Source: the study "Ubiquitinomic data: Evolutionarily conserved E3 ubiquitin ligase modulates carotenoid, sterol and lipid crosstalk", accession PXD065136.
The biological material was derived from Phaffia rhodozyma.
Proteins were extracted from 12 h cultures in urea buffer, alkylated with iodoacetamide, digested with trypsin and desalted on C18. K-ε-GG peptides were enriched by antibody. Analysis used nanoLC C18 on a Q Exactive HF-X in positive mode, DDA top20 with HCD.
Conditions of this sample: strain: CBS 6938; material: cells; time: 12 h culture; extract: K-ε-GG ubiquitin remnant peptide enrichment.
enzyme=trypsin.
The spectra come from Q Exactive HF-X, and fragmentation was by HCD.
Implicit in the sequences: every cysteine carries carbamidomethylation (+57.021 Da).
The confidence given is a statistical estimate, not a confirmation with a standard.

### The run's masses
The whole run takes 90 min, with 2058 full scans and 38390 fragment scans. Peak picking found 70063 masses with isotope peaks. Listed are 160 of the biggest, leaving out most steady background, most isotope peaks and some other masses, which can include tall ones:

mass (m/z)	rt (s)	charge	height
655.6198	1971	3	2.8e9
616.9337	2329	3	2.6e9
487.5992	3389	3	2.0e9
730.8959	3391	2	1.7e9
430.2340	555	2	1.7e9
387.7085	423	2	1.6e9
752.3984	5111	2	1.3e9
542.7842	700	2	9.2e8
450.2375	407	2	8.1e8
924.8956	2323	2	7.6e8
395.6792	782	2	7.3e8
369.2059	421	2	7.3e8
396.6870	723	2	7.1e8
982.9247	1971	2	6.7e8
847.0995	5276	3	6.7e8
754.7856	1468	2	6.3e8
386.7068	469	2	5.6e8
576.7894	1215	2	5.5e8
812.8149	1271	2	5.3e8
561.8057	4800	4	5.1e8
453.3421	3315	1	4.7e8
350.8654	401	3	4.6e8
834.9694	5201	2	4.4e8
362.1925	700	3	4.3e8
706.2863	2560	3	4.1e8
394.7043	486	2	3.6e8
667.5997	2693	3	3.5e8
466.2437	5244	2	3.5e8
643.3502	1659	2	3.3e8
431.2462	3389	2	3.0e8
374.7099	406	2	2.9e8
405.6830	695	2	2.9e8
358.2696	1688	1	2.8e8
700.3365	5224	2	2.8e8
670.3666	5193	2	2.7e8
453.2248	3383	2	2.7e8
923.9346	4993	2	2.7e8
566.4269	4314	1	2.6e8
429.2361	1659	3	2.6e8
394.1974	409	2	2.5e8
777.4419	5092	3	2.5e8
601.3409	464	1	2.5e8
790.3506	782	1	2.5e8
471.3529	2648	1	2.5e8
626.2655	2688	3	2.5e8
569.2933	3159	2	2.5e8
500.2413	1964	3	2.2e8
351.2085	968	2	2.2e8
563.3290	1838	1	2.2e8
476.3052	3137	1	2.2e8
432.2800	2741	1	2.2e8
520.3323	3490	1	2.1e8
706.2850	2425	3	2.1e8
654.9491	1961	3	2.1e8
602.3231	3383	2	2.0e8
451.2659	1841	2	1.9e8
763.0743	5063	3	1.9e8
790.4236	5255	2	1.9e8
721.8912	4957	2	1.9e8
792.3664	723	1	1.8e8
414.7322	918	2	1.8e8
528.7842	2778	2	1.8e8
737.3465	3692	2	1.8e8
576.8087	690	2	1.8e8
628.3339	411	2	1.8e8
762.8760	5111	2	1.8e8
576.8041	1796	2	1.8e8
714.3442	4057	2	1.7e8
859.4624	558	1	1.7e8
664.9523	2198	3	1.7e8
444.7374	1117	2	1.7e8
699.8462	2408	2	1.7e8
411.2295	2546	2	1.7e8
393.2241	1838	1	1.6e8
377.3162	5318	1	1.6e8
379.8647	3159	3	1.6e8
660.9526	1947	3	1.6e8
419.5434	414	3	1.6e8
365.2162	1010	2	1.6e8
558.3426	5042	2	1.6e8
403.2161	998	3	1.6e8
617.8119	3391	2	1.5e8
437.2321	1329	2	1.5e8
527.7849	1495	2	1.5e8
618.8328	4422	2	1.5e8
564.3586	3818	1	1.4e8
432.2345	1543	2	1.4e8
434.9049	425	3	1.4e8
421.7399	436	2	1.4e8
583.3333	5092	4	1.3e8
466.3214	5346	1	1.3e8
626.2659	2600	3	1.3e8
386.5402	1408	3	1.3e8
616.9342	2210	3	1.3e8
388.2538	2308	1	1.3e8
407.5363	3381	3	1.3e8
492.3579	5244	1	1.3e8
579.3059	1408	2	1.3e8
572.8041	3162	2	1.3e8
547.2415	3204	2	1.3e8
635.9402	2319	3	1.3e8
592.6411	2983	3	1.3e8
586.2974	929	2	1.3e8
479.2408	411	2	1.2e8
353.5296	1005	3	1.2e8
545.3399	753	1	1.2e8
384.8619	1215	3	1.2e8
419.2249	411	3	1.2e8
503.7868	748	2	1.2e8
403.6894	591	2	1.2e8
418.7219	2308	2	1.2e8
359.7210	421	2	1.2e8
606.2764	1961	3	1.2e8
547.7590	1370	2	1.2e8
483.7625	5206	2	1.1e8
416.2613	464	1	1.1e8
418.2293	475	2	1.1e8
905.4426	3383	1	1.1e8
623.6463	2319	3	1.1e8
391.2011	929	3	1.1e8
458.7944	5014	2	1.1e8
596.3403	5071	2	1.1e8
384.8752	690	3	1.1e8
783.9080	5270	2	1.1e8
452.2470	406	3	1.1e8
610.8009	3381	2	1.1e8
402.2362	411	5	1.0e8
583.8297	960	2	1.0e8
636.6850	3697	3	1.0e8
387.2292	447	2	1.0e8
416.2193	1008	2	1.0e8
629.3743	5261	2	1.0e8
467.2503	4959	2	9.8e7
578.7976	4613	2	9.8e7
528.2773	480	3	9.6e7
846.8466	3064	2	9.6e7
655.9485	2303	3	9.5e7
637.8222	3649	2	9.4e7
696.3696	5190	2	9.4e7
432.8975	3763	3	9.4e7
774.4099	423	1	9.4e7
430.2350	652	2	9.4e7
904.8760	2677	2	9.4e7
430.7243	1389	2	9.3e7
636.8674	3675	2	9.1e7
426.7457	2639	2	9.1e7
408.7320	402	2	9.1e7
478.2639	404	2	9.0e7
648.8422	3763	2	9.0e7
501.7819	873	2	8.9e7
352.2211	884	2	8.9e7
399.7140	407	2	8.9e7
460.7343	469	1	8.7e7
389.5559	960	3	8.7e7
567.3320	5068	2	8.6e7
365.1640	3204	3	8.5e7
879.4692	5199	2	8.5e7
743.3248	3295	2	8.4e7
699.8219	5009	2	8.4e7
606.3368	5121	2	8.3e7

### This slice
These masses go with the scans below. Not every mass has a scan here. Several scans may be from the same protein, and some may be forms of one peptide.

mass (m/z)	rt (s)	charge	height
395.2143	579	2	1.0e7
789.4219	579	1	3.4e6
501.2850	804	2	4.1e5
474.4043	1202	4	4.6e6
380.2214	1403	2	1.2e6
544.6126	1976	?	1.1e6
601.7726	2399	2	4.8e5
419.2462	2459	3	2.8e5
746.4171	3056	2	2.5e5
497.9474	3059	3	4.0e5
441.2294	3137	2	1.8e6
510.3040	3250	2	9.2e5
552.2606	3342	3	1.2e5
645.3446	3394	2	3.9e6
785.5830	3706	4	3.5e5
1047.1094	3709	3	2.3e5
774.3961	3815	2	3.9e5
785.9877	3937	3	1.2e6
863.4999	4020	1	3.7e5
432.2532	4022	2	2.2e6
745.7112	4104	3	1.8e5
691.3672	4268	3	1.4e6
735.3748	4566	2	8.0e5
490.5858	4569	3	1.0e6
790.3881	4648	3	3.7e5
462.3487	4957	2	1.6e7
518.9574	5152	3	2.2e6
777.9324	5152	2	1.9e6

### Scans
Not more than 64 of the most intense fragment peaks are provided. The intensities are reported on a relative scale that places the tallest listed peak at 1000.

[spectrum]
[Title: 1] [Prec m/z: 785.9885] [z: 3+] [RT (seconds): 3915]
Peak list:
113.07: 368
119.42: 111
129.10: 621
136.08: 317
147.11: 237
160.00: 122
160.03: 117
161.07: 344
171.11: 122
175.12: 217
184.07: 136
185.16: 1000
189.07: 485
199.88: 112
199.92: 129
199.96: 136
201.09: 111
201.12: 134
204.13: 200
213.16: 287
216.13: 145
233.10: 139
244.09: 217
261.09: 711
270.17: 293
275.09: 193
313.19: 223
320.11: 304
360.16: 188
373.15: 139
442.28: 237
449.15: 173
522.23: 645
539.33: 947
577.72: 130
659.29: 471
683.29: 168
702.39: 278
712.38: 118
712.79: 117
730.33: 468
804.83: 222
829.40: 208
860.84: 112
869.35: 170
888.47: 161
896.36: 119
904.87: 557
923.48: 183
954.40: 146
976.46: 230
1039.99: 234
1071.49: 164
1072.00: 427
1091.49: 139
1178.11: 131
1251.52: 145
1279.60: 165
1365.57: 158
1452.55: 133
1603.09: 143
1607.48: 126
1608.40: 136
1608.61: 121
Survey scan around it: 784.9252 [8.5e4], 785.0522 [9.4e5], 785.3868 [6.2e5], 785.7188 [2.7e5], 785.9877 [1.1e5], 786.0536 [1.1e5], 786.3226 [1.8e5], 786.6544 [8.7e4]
Fragment matches: 129.10 (y1-18), 147.11 (y1), 161.07 (a2), 189.07 (b2), 204.13 (y2), 320.11 (b3), 360.16 (int MEV), 449.15 (b4), 522.23 (y5), 659.29 (y6), 683.29 (y12(2+)), 730.33 (y7), 804.83 (y14(2+)), 829.40 (y8), 860.84 (y15-17(2+)), 869.35 (y15(2+)), 896.36 (y16-17(2+)), 904.87 (y16(2+)), 954.40 (y17(2+)), 976.46 (y9), 1091.49 (y10), 1251.52 (y11), 1365.57 (y12), 1608.61 (b14-18)
ID: GMMEVAENENCDFVAHGCTGK 0.99

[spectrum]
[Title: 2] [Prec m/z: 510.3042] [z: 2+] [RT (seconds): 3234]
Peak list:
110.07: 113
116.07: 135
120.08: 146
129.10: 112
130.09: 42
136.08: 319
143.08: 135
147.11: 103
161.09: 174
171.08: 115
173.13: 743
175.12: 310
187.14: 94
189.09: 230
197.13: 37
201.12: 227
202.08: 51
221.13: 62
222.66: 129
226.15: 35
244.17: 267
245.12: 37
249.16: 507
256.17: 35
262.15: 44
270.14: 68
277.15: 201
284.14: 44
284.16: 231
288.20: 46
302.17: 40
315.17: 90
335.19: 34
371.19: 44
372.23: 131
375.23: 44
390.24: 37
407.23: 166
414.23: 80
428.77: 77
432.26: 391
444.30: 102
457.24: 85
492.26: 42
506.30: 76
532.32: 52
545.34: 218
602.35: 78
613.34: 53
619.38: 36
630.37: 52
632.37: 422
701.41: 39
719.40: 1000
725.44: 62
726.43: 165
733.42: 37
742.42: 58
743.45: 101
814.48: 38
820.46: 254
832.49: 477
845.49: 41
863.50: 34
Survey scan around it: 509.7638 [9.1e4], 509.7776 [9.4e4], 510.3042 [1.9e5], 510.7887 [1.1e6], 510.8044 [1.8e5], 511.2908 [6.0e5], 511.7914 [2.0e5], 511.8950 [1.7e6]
Fragment matches: 136.08 (imm Y), 175.12 (y1), 249.16 (a2), 277.15 (b2), 372.23 (y6(2+)), 390.24 (b3), 428.77 (y7(2+)), 444.30 (y3), 613.34 (y5-17), 630.37 (y5), 725.44 (y6-18), 726.43 (y6-17), 743.45 (y6), 845.49 (b7)
ID: YILADLRR 0.95
Likely co-fragmented peptide: STLSSIGLSR, charge 2, m/z 510.79; its peaks: 189.09 (b2), 262.15 (y2), 302.17 (b3), 375.23 (y3), 432.26 (y4), 545.34 (y5), 632.37 (y6), 719.40 (y7), 832.49 (y8)

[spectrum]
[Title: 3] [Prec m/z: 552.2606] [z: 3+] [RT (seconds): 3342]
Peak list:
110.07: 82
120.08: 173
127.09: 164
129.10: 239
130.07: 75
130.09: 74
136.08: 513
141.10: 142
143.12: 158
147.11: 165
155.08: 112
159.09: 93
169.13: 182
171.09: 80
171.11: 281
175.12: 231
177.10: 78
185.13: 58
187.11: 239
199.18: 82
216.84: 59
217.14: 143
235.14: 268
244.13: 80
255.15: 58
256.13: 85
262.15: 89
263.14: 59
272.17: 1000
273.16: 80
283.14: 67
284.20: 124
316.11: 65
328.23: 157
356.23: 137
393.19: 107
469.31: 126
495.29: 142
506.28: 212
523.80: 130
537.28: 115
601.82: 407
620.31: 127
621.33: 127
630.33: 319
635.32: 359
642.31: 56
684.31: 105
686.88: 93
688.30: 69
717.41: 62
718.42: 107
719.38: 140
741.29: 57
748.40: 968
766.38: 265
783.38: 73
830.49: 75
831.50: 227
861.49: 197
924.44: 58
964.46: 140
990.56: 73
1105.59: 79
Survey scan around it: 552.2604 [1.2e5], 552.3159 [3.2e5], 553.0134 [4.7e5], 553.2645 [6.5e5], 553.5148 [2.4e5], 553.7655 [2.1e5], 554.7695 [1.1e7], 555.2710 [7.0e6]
Fragment matches: nothing assigned
ID: none found

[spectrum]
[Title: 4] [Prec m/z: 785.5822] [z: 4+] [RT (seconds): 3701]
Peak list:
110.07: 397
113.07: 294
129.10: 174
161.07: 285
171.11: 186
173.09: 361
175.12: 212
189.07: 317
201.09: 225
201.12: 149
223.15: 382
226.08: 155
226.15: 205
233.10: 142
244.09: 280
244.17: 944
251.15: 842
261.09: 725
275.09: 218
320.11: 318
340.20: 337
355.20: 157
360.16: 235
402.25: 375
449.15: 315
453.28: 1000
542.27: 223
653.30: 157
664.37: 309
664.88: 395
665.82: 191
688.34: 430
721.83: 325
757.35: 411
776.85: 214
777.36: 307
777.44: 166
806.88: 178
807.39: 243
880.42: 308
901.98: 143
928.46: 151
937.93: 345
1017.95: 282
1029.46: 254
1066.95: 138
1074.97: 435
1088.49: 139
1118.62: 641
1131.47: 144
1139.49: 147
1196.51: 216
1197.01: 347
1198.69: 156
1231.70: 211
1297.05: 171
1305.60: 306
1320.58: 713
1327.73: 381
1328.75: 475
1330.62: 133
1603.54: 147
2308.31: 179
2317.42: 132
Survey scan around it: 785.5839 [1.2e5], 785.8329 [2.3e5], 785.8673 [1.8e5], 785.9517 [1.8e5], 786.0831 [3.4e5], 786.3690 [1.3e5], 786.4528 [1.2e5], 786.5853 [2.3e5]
Compared with scan 1, this peptide measures about 783.36 Da heavier. Shared peaks include that scan's b2, b3 and b4. Shifted by that mass, divided by the ion's charge: scan 1's y5 to 1305.60 (y11 here), y12(2+) to 1074.97 (y18(2+) here), y14(2+) to 1196.51 (y20(2+) here).
Fragment matches: 110.07 (imm H), 161.07 (a2), 175.12 (y1), 189.07 (b2), 320.11 (b3), 360.16 (int MEV), 402.25 (y3), 449.15 (b4), 653.30 (y11(2+)), 688.34 (y6), 721.83 (y12(2+)), 757.35 (y13(2+)), 806.88 (y14(2+)), 807.39 (y14(2+) isotope), 880.42 (y15(2+)), 937.93 (y16(2+)), 1017.95 (y17(2+)), 1074.97 (y18(2+)), 1139.49 (y19(2+)), 1196.51 (y20(2+)), 1197.01 (y20(2+) isotope), 1305.60 (y11)
ID: GMMEVAENENCDFVAHGCTGK[+114.0429]GNDQVR 0.99

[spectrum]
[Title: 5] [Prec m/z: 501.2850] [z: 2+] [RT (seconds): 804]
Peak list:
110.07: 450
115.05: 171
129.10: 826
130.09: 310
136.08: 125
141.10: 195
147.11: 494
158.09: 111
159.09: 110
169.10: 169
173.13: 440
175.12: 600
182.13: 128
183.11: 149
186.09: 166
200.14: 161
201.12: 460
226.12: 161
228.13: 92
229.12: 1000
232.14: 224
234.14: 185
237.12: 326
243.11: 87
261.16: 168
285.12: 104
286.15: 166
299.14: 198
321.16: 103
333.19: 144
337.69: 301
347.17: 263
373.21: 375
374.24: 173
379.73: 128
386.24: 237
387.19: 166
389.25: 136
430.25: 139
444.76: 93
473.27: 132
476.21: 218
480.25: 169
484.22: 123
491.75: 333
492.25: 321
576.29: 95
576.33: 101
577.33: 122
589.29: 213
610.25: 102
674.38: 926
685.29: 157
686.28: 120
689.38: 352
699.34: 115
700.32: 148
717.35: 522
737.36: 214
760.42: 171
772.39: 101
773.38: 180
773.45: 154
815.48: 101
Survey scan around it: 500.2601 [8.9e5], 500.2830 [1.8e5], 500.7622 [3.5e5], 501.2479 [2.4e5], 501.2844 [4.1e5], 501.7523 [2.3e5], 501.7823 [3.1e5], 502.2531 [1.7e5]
Fragment matches: 129.10 (y1-18), 130.09 (y1-17), 147.11 (y1), 201.12 (a2), 229.12 (b2), 337.69 (y5(2+)), 389.25 (y2), 473.27 (y3-17), 577.33 (y4), 674.38 (y5), 773.45 (y6)
ID: VEVPSTK[+114.0429]K 0.99

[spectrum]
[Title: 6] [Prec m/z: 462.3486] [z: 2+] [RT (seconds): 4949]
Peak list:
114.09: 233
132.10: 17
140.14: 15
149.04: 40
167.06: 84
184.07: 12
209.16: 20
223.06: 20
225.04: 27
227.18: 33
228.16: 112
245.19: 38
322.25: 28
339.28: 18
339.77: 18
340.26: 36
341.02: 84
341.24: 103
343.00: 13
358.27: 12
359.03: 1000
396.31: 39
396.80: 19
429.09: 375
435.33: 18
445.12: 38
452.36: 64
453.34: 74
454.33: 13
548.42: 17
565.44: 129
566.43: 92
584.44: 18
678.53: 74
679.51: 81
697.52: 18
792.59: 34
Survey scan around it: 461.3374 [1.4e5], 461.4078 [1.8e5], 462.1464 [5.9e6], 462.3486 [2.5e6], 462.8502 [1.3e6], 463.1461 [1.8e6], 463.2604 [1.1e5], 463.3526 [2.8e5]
Fragment matches: nothing assigned
ID: not identified

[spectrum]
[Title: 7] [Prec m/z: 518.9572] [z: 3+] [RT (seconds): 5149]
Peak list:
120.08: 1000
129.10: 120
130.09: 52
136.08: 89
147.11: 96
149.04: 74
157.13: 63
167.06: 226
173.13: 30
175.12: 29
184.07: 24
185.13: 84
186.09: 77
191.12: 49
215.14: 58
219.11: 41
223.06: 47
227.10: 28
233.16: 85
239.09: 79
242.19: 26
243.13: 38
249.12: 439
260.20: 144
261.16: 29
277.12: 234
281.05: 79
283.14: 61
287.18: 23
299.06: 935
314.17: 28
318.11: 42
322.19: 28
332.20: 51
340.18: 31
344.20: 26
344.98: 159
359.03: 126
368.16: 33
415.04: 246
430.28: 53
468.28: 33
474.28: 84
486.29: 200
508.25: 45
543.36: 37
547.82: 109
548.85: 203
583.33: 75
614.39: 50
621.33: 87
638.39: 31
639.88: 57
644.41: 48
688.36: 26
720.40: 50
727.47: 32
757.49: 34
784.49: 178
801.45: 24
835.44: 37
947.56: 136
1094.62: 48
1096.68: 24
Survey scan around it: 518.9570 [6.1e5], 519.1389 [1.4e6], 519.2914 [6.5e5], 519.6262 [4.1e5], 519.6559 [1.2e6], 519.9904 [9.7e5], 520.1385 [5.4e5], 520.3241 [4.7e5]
Fragment matches: 120.08 (imm F), 129.10 (y1-18), 130.09 (y1-17), 136.08 (imm Y), 147.11 (y1), 157.13 (int LA-28), 185.13 (int LA), 191.12 (int AF-28), 215.14 (int EL-28), 219.11 (int AF), 227.10 (int PE), 242.19 (y2-18), 243.13 (int EL), 249.12 (a2), 260.20 (y2), 277.12 (b2), 314.17 (int ELA), 332.20 (int LAF), 340.18 (int PEI), 368.16 (int FYG), 468.28 (y4-18), 474.28 (y8(2+)), 486.29 (y4), 547.82 (y9(2+)), 583.33 (y10(2+)), 614.39 (y5), 639.88 (y11(2+)), 727.47 (y6), 784.49 (y7), 947.56 (y8), 1094.62 (y9)
ID: FELAFYGLKPEIK 0.99

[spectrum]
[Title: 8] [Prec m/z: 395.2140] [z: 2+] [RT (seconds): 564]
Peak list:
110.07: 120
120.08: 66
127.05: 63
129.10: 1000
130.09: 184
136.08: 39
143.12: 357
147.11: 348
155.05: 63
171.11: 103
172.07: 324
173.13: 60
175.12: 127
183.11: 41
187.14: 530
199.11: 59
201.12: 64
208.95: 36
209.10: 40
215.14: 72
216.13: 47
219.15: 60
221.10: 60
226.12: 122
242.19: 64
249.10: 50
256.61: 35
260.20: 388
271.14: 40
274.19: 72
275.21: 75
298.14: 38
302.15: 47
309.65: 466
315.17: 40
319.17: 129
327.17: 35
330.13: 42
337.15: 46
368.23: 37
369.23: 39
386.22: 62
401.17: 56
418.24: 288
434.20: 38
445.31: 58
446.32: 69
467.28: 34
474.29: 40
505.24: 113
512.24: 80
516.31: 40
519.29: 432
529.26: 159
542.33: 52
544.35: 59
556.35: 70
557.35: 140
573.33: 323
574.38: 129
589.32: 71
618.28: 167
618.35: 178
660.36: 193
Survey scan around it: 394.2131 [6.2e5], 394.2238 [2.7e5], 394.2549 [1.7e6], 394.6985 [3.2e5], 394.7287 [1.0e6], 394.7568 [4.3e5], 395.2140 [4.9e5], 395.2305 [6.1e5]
Fragment matches: 155.05 (b2-17), 172.07 (b2), 175.12 (y1), 271.14 (b3), 302.15 (y3-17), 319.17 (y3), 418.24 (y4), 519.29 (y5), 618.35 (y6)
ID: GNVTVSGR 0.99

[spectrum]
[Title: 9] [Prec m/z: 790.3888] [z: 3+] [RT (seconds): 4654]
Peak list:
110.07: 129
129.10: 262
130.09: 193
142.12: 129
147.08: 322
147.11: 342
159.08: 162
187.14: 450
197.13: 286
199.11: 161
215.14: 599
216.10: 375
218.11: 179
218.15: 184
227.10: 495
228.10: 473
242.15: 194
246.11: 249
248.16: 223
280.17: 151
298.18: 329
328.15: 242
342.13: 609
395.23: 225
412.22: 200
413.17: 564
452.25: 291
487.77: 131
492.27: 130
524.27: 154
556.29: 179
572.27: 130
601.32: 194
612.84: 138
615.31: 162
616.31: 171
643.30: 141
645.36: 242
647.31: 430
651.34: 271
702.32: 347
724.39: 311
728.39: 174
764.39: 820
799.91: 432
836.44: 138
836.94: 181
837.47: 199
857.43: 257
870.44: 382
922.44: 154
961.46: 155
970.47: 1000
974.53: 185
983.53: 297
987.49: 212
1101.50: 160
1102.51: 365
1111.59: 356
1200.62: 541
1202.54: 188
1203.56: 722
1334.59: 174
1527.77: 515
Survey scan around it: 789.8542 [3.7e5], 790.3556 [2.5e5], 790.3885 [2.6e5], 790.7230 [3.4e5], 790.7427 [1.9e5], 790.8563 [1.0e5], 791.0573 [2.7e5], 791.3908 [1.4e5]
Fragment matches: 110.07 (imm H), 129.10 (y1-18), 130.09 (y1-17), 147.11 (y1), 187.14 (a2), 197.13 (b2-18), 199.11 (int TP), 215.14 (b2), 216.10 (int TN), 227.10 (int PE), 248.16 (y2), 298.18 (b3-18), 328.15 (int PET), 342.13 (int PED), 395.23 (y3), 412.22 (b4-18), 413.17 (int PEDA), 487.77 (y8(2+)), 524.27 (y4), 651.34 (y11(2+)), 724.39 (y6), 764.39 (y13(2+)), 799.91 (y14(2+)), 837.47 (y7), 961.46 (y17-18(2+)), 970.47 (y17(2+)), 974.53 (y8), 1200.62 (y10), 1527.77 (y13)
ID: LTTNPEDAPETPEHISIEFTK 0.99
Likely co-fragmented peptide: ASSMTDEELYSFAK, charge 2, m/z 789.85; its peaks: 159.08 (b2), 218.15 (y2), 246.11 (b3), 452.25 (y4), 615.31 (y5), 728.39 (y6), 1101.50 (y9)

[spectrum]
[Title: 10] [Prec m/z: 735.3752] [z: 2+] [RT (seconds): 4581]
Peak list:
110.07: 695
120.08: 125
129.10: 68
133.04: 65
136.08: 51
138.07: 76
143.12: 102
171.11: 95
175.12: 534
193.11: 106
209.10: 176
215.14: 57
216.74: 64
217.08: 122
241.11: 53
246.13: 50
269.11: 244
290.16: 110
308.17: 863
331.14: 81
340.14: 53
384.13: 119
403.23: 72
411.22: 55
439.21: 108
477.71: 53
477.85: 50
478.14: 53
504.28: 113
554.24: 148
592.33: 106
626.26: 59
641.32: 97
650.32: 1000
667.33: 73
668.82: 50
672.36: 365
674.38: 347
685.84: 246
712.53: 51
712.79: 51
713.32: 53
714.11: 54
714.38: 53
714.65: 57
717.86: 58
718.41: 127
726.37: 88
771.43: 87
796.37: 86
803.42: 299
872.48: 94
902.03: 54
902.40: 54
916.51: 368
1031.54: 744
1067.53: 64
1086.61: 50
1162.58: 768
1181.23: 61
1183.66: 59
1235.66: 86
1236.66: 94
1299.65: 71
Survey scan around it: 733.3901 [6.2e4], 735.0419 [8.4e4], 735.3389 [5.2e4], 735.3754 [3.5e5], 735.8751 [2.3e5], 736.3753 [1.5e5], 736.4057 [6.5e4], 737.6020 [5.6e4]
Fragment matches: 110.07 (imm H), 143.12 (a2), 171.11 (b2), 175.12 (y1), 209.10 (int AH), 215.14 (int LT), 241.11 (int HM-28), 269.11 (int HM), 290.16 (b3-18), 308.17 (b3), 340.14 (int AHM), 384.13 (int HMD), 403.23 (y3), 411.22 (a4), 439.21 (b4), 504.28 (y4), 554.24 (b5), 641.32 (y11-18(2+)), 650.32 (y11(2+)), 667.33 (b6), 674.38 (y6), 685.84 (y12(2+)), 726.37 (p-18(2+)), 796.37 (b7), 803.42 (y7), 916.51 (y8), 1031.54 (y9), 1162.58 (y10), 1299.65 (y11)
ID: VAHMDLEGLTLDR 0.99

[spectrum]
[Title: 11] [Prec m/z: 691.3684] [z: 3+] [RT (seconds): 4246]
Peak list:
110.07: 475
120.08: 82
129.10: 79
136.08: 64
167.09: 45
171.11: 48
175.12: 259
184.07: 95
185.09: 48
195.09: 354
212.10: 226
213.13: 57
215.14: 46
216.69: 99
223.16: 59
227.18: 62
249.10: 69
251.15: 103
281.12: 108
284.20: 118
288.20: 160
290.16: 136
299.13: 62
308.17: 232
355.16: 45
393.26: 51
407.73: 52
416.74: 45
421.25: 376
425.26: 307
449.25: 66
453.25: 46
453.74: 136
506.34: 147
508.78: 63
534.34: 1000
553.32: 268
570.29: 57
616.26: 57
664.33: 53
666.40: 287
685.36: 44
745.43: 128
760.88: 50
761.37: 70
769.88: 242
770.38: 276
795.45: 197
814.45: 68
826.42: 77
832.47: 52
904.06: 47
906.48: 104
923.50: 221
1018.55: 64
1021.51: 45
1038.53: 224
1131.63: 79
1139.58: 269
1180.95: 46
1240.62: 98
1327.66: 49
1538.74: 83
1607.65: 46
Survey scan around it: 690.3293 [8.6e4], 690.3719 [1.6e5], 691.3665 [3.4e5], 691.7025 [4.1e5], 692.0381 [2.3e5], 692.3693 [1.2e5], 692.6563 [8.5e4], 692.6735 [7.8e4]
Fragment matches: 110.07 (imm H), 167.09 (a2), 171.11 (int GL), 175.12 (y1), 195.09 (b2), 212.10 (int PN), 213.13 (y3(2+)), 223.16 (int HL-28), 227.18 (int LL), 251.15 (int HL), 281.12 (int PNS-18), 284.20 (int GLL), 288.20 (y2), 290.16 (b3-18), 299.13 (int PNS), 308.17 (b3), 393.26 (a4), 407.73 (b8-18(2+)), 416.74 (b8(2+)), 421.25 (b4), 425.26 (y3), 453.25 (y7-18(2+)), 453.74 (y7-17(2+)), 506.34 (a5), 508.78 (b10-18(2+)), 534.34 (b5), 553.32 (y4), 570.29 (y9(2+)), 616.26 (int PNSTTD), 664.33 (y11(2+)), 666.40 (y5), 685.36 (p-18(3+)), 745.43 (b7), 760.88 (y13-18(2+)), 761.37 (y13-17(2+)), 769.88 (y13(2+)), 770.38 (y13(2+) isotope), 795.45 (y6), 814.45 (b8-18), 826.42 (y14(2+)), 832.47 (b8), 906.48 (y7-17), 923.50 (y7), 1021.51 (y8-17), 1038.53 (y8), 1139.58 (y9), 1240.62 (y10), 1327.66 (y11), 1538.74 (y13)
ID: HGLLLPNSTTDQELQHLR 0.99

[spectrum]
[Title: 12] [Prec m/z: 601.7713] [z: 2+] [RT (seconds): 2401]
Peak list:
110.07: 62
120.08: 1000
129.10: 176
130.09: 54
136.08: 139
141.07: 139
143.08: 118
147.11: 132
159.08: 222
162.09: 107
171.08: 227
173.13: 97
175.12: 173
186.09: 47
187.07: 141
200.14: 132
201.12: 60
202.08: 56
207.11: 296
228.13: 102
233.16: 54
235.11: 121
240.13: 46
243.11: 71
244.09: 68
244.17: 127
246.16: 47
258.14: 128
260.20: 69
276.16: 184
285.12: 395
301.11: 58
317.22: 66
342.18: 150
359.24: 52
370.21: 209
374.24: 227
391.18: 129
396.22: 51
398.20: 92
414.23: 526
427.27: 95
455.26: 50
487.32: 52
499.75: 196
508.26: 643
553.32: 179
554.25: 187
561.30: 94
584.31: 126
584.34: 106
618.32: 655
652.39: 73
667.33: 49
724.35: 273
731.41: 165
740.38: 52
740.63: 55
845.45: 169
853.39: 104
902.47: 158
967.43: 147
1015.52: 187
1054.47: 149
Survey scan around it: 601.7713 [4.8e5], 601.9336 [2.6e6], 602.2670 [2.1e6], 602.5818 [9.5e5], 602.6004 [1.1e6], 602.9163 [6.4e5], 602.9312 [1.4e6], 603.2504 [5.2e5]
Fragment matches: 120.08 (imm F), 129.10 (y1-18), 130.09 (y1-17), 136.08 (imm Y), 147.11 (y1), 207.11 (a2), 235.11 (b2), 258.14 (y2-18), 276.16 (y2), 301.11 (int NEG), 391.18 (y3), 554.25 (y4), 667.33 (y5), 724.35 (y6), 853.39 (y7), 967.43 (y8), 1054.47 (y9)
ID: FSNEGLYDEK as its M+1 isotope 0.99

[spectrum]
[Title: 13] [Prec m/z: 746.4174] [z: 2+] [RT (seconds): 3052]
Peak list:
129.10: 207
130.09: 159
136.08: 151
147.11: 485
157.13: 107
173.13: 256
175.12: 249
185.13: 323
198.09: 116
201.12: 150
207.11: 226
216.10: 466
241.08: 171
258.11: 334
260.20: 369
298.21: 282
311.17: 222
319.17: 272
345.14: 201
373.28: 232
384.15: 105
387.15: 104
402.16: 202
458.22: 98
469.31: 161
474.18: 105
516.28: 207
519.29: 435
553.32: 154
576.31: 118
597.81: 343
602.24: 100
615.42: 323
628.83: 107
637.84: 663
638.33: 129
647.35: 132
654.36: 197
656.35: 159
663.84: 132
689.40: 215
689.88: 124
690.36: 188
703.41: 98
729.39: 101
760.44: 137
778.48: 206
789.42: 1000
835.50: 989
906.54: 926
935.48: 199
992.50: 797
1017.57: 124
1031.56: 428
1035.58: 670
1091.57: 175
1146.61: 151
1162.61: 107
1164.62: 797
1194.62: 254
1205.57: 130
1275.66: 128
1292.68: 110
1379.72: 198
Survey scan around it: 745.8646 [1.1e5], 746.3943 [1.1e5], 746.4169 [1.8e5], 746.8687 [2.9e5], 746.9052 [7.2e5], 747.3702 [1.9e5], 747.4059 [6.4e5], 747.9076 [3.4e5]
Relative to scan 8, the neutral mass is about 702.41 Da heavier. Shared peaks include scan 8's y1, y3 and y5.
Fragment matches: 136.08 (imm Y), 157.13 (a2), 175.12 (y1), 185.13 (b2), 298.21 (b3), 319.17 (y3), 516.28 (y9(2+)), 519.29 (y5), 576.31 (int LYK[+114.0429]G), 597.81 (y10(2+)), 654.36 (y11(2+)), 703.41 (b5), 760.44 (b6), 789.42 (y8), 1031.56 (y9), 1194.62 (y10)
ID: LALYK[+114.0429]GNVTVSGR 0.99
Likely co-fragmented peptide: SGGEAVGPQEYTGLK, charge 2, m/z 746.87; its peaks: 147.11 (y1), 260.20 (y2), 402.16 (b5), 935.48 (y8), 992.50 (y9), 1091.57 (y10), 1162.61 (y11)

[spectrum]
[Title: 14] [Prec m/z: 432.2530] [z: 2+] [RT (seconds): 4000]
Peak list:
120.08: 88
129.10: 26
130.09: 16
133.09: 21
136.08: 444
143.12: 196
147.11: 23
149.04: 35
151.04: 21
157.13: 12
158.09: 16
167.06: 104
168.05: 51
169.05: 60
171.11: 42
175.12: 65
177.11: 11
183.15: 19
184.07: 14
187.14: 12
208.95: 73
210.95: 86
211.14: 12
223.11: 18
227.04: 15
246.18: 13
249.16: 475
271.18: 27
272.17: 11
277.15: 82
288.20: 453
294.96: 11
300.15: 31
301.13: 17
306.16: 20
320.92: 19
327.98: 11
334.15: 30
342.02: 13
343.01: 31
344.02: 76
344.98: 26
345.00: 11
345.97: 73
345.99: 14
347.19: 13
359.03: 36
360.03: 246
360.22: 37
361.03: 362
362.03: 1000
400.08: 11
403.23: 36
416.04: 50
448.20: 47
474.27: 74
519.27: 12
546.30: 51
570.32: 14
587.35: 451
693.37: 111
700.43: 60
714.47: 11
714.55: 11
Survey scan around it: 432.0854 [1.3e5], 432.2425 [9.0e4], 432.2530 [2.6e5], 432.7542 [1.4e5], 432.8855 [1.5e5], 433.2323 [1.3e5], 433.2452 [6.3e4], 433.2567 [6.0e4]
Against scan 2, this peptide measures about 156.10 Da lighter. Recurring here: that scan's b2 and y1. Moved by the same mass: that scan's y3 to 288.20 (y2 here), y5 to 474.27 (y4 here), y6 to 587.35 (y5 here).
Fragment matches: 136.08 (imm Y), 158.09 (y1-17), 175.12 (y1), 249.16 (a2), 271.18 (y2-17), 277.15 (b2), 288.20 (y2), 300.15 (int LAD), 403.23 (y3), 474.27 (y4), 570.32 (y5-17), 587.35 (y5), 700.43 (y6)
ID: YILADLR 0.99

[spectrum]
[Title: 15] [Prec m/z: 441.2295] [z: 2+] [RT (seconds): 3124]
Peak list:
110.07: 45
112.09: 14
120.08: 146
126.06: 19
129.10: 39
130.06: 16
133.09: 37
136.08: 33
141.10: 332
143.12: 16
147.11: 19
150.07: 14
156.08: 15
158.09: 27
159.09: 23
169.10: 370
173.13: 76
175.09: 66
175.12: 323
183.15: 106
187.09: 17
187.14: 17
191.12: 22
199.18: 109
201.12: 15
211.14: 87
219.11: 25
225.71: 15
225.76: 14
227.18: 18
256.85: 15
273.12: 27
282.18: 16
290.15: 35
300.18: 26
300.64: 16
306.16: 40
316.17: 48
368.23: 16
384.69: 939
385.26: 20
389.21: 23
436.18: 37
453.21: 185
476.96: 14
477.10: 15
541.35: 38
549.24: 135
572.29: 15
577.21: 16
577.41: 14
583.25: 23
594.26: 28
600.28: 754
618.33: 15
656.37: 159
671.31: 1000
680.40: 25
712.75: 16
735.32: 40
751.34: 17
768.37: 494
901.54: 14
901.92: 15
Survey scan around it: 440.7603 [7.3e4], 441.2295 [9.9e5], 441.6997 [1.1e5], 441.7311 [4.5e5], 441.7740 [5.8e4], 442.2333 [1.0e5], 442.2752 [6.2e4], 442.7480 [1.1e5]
Fragment matches: 112.09 (imm R-17), 120.08 (imm F), 136.08 (imm Y), 141.10 (int PA-28), 158.09 (y1-17), 169.10 (int PA), 175.12 (y1), 183.15 (a2), 191.12 (int AF-28), 211.14 (b2), 219.11 (int AF), 273.12 (y2-17), 282.18 (b3), 290.15 (y2), 300.64 (y4(2+)), 316.17 (int PAF), 384.69 (y6(2+)), 436.18 (y3-17), 453.21 (y3), 583.25 (y4-17), 594.26 (int PAFYD), 600.28 (y4), 671.31 (y5), 751.34 (y6-17), 768.37 (y6)
ID: IPAFYDR 0.99

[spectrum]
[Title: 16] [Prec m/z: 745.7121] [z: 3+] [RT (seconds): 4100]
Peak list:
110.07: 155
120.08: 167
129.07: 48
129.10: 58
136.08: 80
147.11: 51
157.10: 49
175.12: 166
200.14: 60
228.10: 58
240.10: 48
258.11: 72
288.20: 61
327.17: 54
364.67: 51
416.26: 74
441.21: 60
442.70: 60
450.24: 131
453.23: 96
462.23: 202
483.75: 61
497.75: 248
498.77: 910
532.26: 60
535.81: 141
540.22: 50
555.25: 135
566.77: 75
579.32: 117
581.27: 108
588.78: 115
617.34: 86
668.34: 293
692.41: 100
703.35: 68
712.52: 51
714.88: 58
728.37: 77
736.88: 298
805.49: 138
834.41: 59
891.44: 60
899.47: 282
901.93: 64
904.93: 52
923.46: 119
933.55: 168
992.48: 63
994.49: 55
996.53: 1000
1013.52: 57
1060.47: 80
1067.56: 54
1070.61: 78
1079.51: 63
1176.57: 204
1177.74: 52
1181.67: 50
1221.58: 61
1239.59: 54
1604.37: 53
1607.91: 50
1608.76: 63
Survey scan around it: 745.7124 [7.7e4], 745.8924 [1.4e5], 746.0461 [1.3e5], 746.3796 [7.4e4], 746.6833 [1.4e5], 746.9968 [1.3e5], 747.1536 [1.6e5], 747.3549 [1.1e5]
Fragment matches: 110.07 (imm H), 175.12 (y1), 327.17 (int PSAA), 450.24 (y7(2+)), 453.23 (b9-18(2+)), 462.23 (b9(2+)), 497.75 (b10(2+)), 498.77 (y8(2+)), 532.26 (b11-18(2+)), 555.25 (b5), 668.34 (b6), 703.35 (y5), 834.41 (b8-18), 899.47 (y7), 923.46 (b9), 994.49 (b10), 996.53 (y8), 1067.56 (y9), 1221.58 (b13-18), 1239.59 (b13)
ID: STTHQLPSAASSAPPVENVWR 0.90
Likely co-fragmented peptide: EQYHQLLYGALR, charge 2, m/z 745.89; its peaks: 258.11 (b2), 288.20 (y2), 416.26 (y4), 579.32 (y5), 692.41 (y6), 805.49 (y7), 933.55 (y8), 1070.61 (y9)

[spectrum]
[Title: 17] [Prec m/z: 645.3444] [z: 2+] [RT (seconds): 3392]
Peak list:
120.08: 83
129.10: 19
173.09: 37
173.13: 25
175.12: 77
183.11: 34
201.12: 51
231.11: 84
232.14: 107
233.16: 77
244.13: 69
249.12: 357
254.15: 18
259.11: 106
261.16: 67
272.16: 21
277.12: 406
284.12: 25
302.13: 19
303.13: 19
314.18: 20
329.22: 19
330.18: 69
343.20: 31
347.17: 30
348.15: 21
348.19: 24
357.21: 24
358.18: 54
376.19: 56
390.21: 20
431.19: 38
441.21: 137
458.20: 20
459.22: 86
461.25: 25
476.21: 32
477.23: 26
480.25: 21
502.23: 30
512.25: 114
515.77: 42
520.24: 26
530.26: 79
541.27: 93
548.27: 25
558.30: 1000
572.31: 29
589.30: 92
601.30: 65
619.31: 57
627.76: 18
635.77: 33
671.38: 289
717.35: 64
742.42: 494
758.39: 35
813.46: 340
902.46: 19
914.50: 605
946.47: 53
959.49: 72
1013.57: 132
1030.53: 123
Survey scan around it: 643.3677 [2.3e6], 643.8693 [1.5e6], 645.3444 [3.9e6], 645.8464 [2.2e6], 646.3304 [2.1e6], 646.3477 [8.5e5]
Fragment matches: 120.08 (imm F), 173.09 (int TA), 173.13 (int VT-28), 175.12 (y1), 183.11 (int VT-18), 201.12 (int VT), 244.13 (int TAA), 249.12 (a2), 254.15 (int VTA-18), 259.11 (b2-18), 272.16 (int VTA), 277.12 (b2), 343.20 (int VTAA), 348.19 (a3), 357.21 (int TAAI), 358.18 (b3-18), 376.19 (b3), 390.21 (y3), 459.22 (b4-18), 461.25 (y4), 477.23 (b4), 530.26 (b5-18), 541.27 (y5-17), 548.27 (b5), 558.30 (y5), 572.31 (y11-17(2+)), 601.30 (b6-18), 619.31 (b6), 671.38 (y6), 742.42 (y7), 813.46 (y8), 914.50 (y9), 1013.57 (y10)
ID: EFVTAAIPASQR 0.99

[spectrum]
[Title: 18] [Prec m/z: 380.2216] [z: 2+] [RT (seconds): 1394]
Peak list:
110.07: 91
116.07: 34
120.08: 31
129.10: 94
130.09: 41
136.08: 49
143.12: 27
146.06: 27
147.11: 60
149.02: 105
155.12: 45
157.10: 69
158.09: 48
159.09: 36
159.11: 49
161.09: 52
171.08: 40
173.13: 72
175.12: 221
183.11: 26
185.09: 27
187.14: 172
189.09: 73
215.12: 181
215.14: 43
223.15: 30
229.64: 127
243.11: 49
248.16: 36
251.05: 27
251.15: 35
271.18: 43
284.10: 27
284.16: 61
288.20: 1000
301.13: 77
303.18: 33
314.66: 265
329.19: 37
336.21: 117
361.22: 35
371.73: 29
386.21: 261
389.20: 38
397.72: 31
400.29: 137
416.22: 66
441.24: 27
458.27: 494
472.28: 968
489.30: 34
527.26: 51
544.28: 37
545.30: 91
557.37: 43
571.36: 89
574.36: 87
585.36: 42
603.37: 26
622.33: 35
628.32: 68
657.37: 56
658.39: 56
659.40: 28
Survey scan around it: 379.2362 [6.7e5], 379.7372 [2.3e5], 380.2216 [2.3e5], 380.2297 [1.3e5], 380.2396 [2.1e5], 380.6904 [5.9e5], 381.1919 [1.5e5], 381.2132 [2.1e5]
Fragment matches: 158.09 (y1-17), 161.09 (a2), 171.08 (b2-18), 175.12 (y1), 189.09 (b2), 229.64 (y4(2+)), 284.16 (b3-18), 361.22 (y3), 441.24 (y4-17), 458.27 (y4), 571.36 (y5), 658.39 (y6)
ID: TSLPVSR 0.90

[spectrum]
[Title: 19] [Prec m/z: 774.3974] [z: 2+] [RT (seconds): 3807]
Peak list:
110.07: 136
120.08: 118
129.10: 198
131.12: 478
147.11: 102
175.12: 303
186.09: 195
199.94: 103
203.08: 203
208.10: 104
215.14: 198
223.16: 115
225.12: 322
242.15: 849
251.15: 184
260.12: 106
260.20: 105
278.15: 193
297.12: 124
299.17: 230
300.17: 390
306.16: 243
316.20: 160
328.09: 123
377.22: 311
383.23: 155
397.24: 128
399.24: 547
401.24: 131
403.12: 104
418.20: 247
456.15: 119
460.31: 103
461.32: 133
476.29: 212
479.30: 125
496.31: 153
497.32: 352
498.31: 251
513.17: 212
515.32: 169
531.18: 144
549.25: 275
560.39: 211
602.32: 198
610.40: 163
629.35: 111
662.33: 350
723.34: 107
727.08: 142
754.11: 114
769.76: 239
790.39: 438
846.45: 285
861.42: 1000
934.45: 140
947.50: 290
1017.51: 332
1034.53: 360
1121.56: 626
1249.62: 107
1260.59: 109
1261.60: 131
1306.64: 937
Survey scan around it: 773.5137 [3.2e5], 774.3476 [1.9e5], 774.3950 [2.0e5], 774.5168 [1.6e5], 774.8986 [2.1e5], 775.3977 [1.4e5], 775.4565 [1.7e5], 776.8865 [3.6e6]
Fragment matches: 175.12 (y1), 225.12 (b2-17), 242.15 (b2), 260.12 (int STA), 299.17 (b3), 306.16 (y2), 549.25 (y4), 662.33 (y5), 846.45 (y7), 947.50 (y8), 1017.51 (y9-17), 1034.53 (y9), 1121.56 (y10), 1249.62 (y11), 1306.64 (y12)
ID: LQGQSSTAIINEMR 0.99

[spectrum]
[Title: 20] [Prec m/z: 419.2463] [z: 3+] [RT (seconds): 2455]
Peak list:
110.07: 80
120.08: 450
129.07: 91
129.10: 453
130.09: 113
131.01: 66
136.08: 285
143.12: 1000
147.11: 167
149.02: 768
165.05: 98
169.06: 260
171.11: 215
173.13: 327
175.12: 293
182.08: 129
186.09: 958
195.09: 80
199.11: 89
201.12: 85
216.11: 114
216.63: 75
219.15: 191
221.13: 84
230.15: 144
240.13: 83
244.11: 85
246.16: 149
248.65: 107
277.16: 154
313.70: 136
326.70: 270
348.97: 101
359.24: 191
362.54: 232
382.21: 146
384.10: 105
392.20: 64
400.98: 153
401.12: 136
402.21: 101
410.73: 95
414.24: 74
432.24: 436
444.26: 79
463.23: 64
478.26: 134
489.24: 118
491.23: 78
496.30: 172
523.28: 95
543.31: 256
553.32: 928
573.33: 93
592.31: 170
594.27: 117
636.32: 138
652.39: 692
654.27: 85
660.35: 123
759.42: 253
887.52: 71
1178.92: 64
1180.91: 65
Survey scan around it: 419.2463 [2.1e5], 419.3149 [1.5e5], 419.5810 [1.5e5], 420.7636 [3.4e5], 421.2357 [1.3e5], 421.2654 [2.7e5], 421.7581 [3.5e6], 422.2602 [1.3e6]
Fragment matches: 129.10 (y1-18), 130.09 (y1-17), 143.12 (a2), 147.11 (y1), 171.11 (b2), 216.63 (y4(2+)), 230.15 (y2-18), 362.54 (y10(3+)), 414.24 (y4-18), 432.24 (y4), 444.26 (y8(2+)), 543.31 (y10(2+)), 660.35 (y6), 759.42 (y7), 887.52 (y8)
ID: GIPTKVEVPSTK 0.99

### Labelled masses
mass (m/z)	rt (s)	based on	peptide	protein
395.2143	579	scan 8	GNVTVSGR	Argininosuccinate synthase (A0A0F7SMM1)
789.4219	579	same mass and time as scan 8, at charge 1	GNVTVSGR	Argininosuccinate synthase (A0A0F7SMM1)
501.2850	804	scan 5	VEVPSTK[+114.0429]K	Argininosuccinate synthase (A0A0F7SMM1)
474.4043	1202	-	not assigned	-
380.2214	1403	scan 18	TSLPVSR	Uncharacterized protein (A0A0F7SW43)
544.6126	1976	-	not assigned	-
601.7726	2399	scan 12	FSNEGLYDEK as its M+1 isotope	Argininosuccinate synthase (A0A0F7SMM1)
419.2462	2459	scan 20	GIPTKVEVPSTK	Argininosuccinate synthase (A0A0F7SMM1)
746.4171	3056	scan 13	LALYK[+114.0429]GNVTVSGR	Argininosuccinate synthase (A0A0F7SMM1)
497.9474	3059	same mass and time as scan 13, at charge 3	LALYK[+114.0429]GNVTVSGR	Argininosuccinate synthase (A0A0F7SMM1)
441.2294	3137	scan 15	IPAFYDR	Argininosuccinate synthase (A0A0F7SMM1)
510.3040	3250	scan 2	YILADLRR	Argininosuccinate synthase (A0A0F7SMM1)
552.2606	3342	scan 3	not assigned	-
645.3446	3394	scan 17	EFVTAAIPASQR	Argininosuccinate synthase (A0A0F7SMM1)
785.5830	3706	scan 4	GMMEVAENENCDFVAHGCTGK[+114.0429]GNDQVR	Argininosuccinate synthase (A0A0F7SMM1)
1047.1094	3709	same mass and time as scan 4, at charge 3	GMMEVAENENCDFVAHGCTGK[+114.0429]GNDQVR	Argininosuccinate synthase (A0A0F7SMM1)
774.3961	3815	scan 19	LQGQSSTAIINEMR	TIF6
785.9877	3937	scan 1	GMMEVAENENCDFVAHGCTGK	Argininosuccinate synthase (A0A0F7SMM1)
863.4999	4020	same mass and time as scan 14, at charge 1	YILADLR	Argininosuccinate synthase (A0A0F7SMM1)
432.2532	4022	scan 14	YILADLR	Argininosuccinate synthase (A0A0F7SMM1)
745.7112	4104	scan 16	STTHQLPSAASSAPPVENVWR	Uncharacterized protein (A0A0F7SW43)
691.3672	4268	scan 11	HGLLLPNSTTDQELQHLR	TIF6
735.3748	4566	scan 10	VAHMDLEGLTLDR	Argininosuccinate synthase (A0A0F7SMM1)
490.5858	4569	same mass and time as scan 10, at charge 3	VAHMDLEGLTLDR	Argininosuccinate synthase (A0A0F7SMM1)
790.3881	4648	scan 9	LTTNPEDAPETPEHISIEFTK	Argininosuccinate synthase (A0A0F7SMM1)
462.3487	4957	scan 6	not assigned	-
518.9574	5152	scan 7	FELAFYGLKPEIK	Argininosuccinate synthase (A0A0F7SMM1)
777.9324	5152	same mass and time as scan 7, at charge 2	FELAFYGLKPEIK	Argininosuccinate synthase (A0A0F7SMM1)

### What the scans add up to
- Scans 1, 2, 4, 5, 7, 8, 9, 10, 12, 13, 14, 15, 17 and 20: 14 peptides of Argininosuccinate synthase (A0A0F7SMM1, Phaffia rhodozyma). These scans cover residues 62-69, 104-143, 150-156, 212-245, 295-307, 336-347 and 355-377 of its 428 residues.
- Scans 11 and 19: 2 peptides of Eukaryotic translation initiation factor 6 (TIF6, A0A0F7SWB0, Phaffia rhodozyma). These scans cover residues 68-85 and 224-237 of its 245 residues.
- Scans 16 and 18: 2 peptides of Uncharacterized protein (A0A0F7SW43, Phaffia rhodozyma). These scans cover residues 683-689 and 892-912 of its 1530 residues.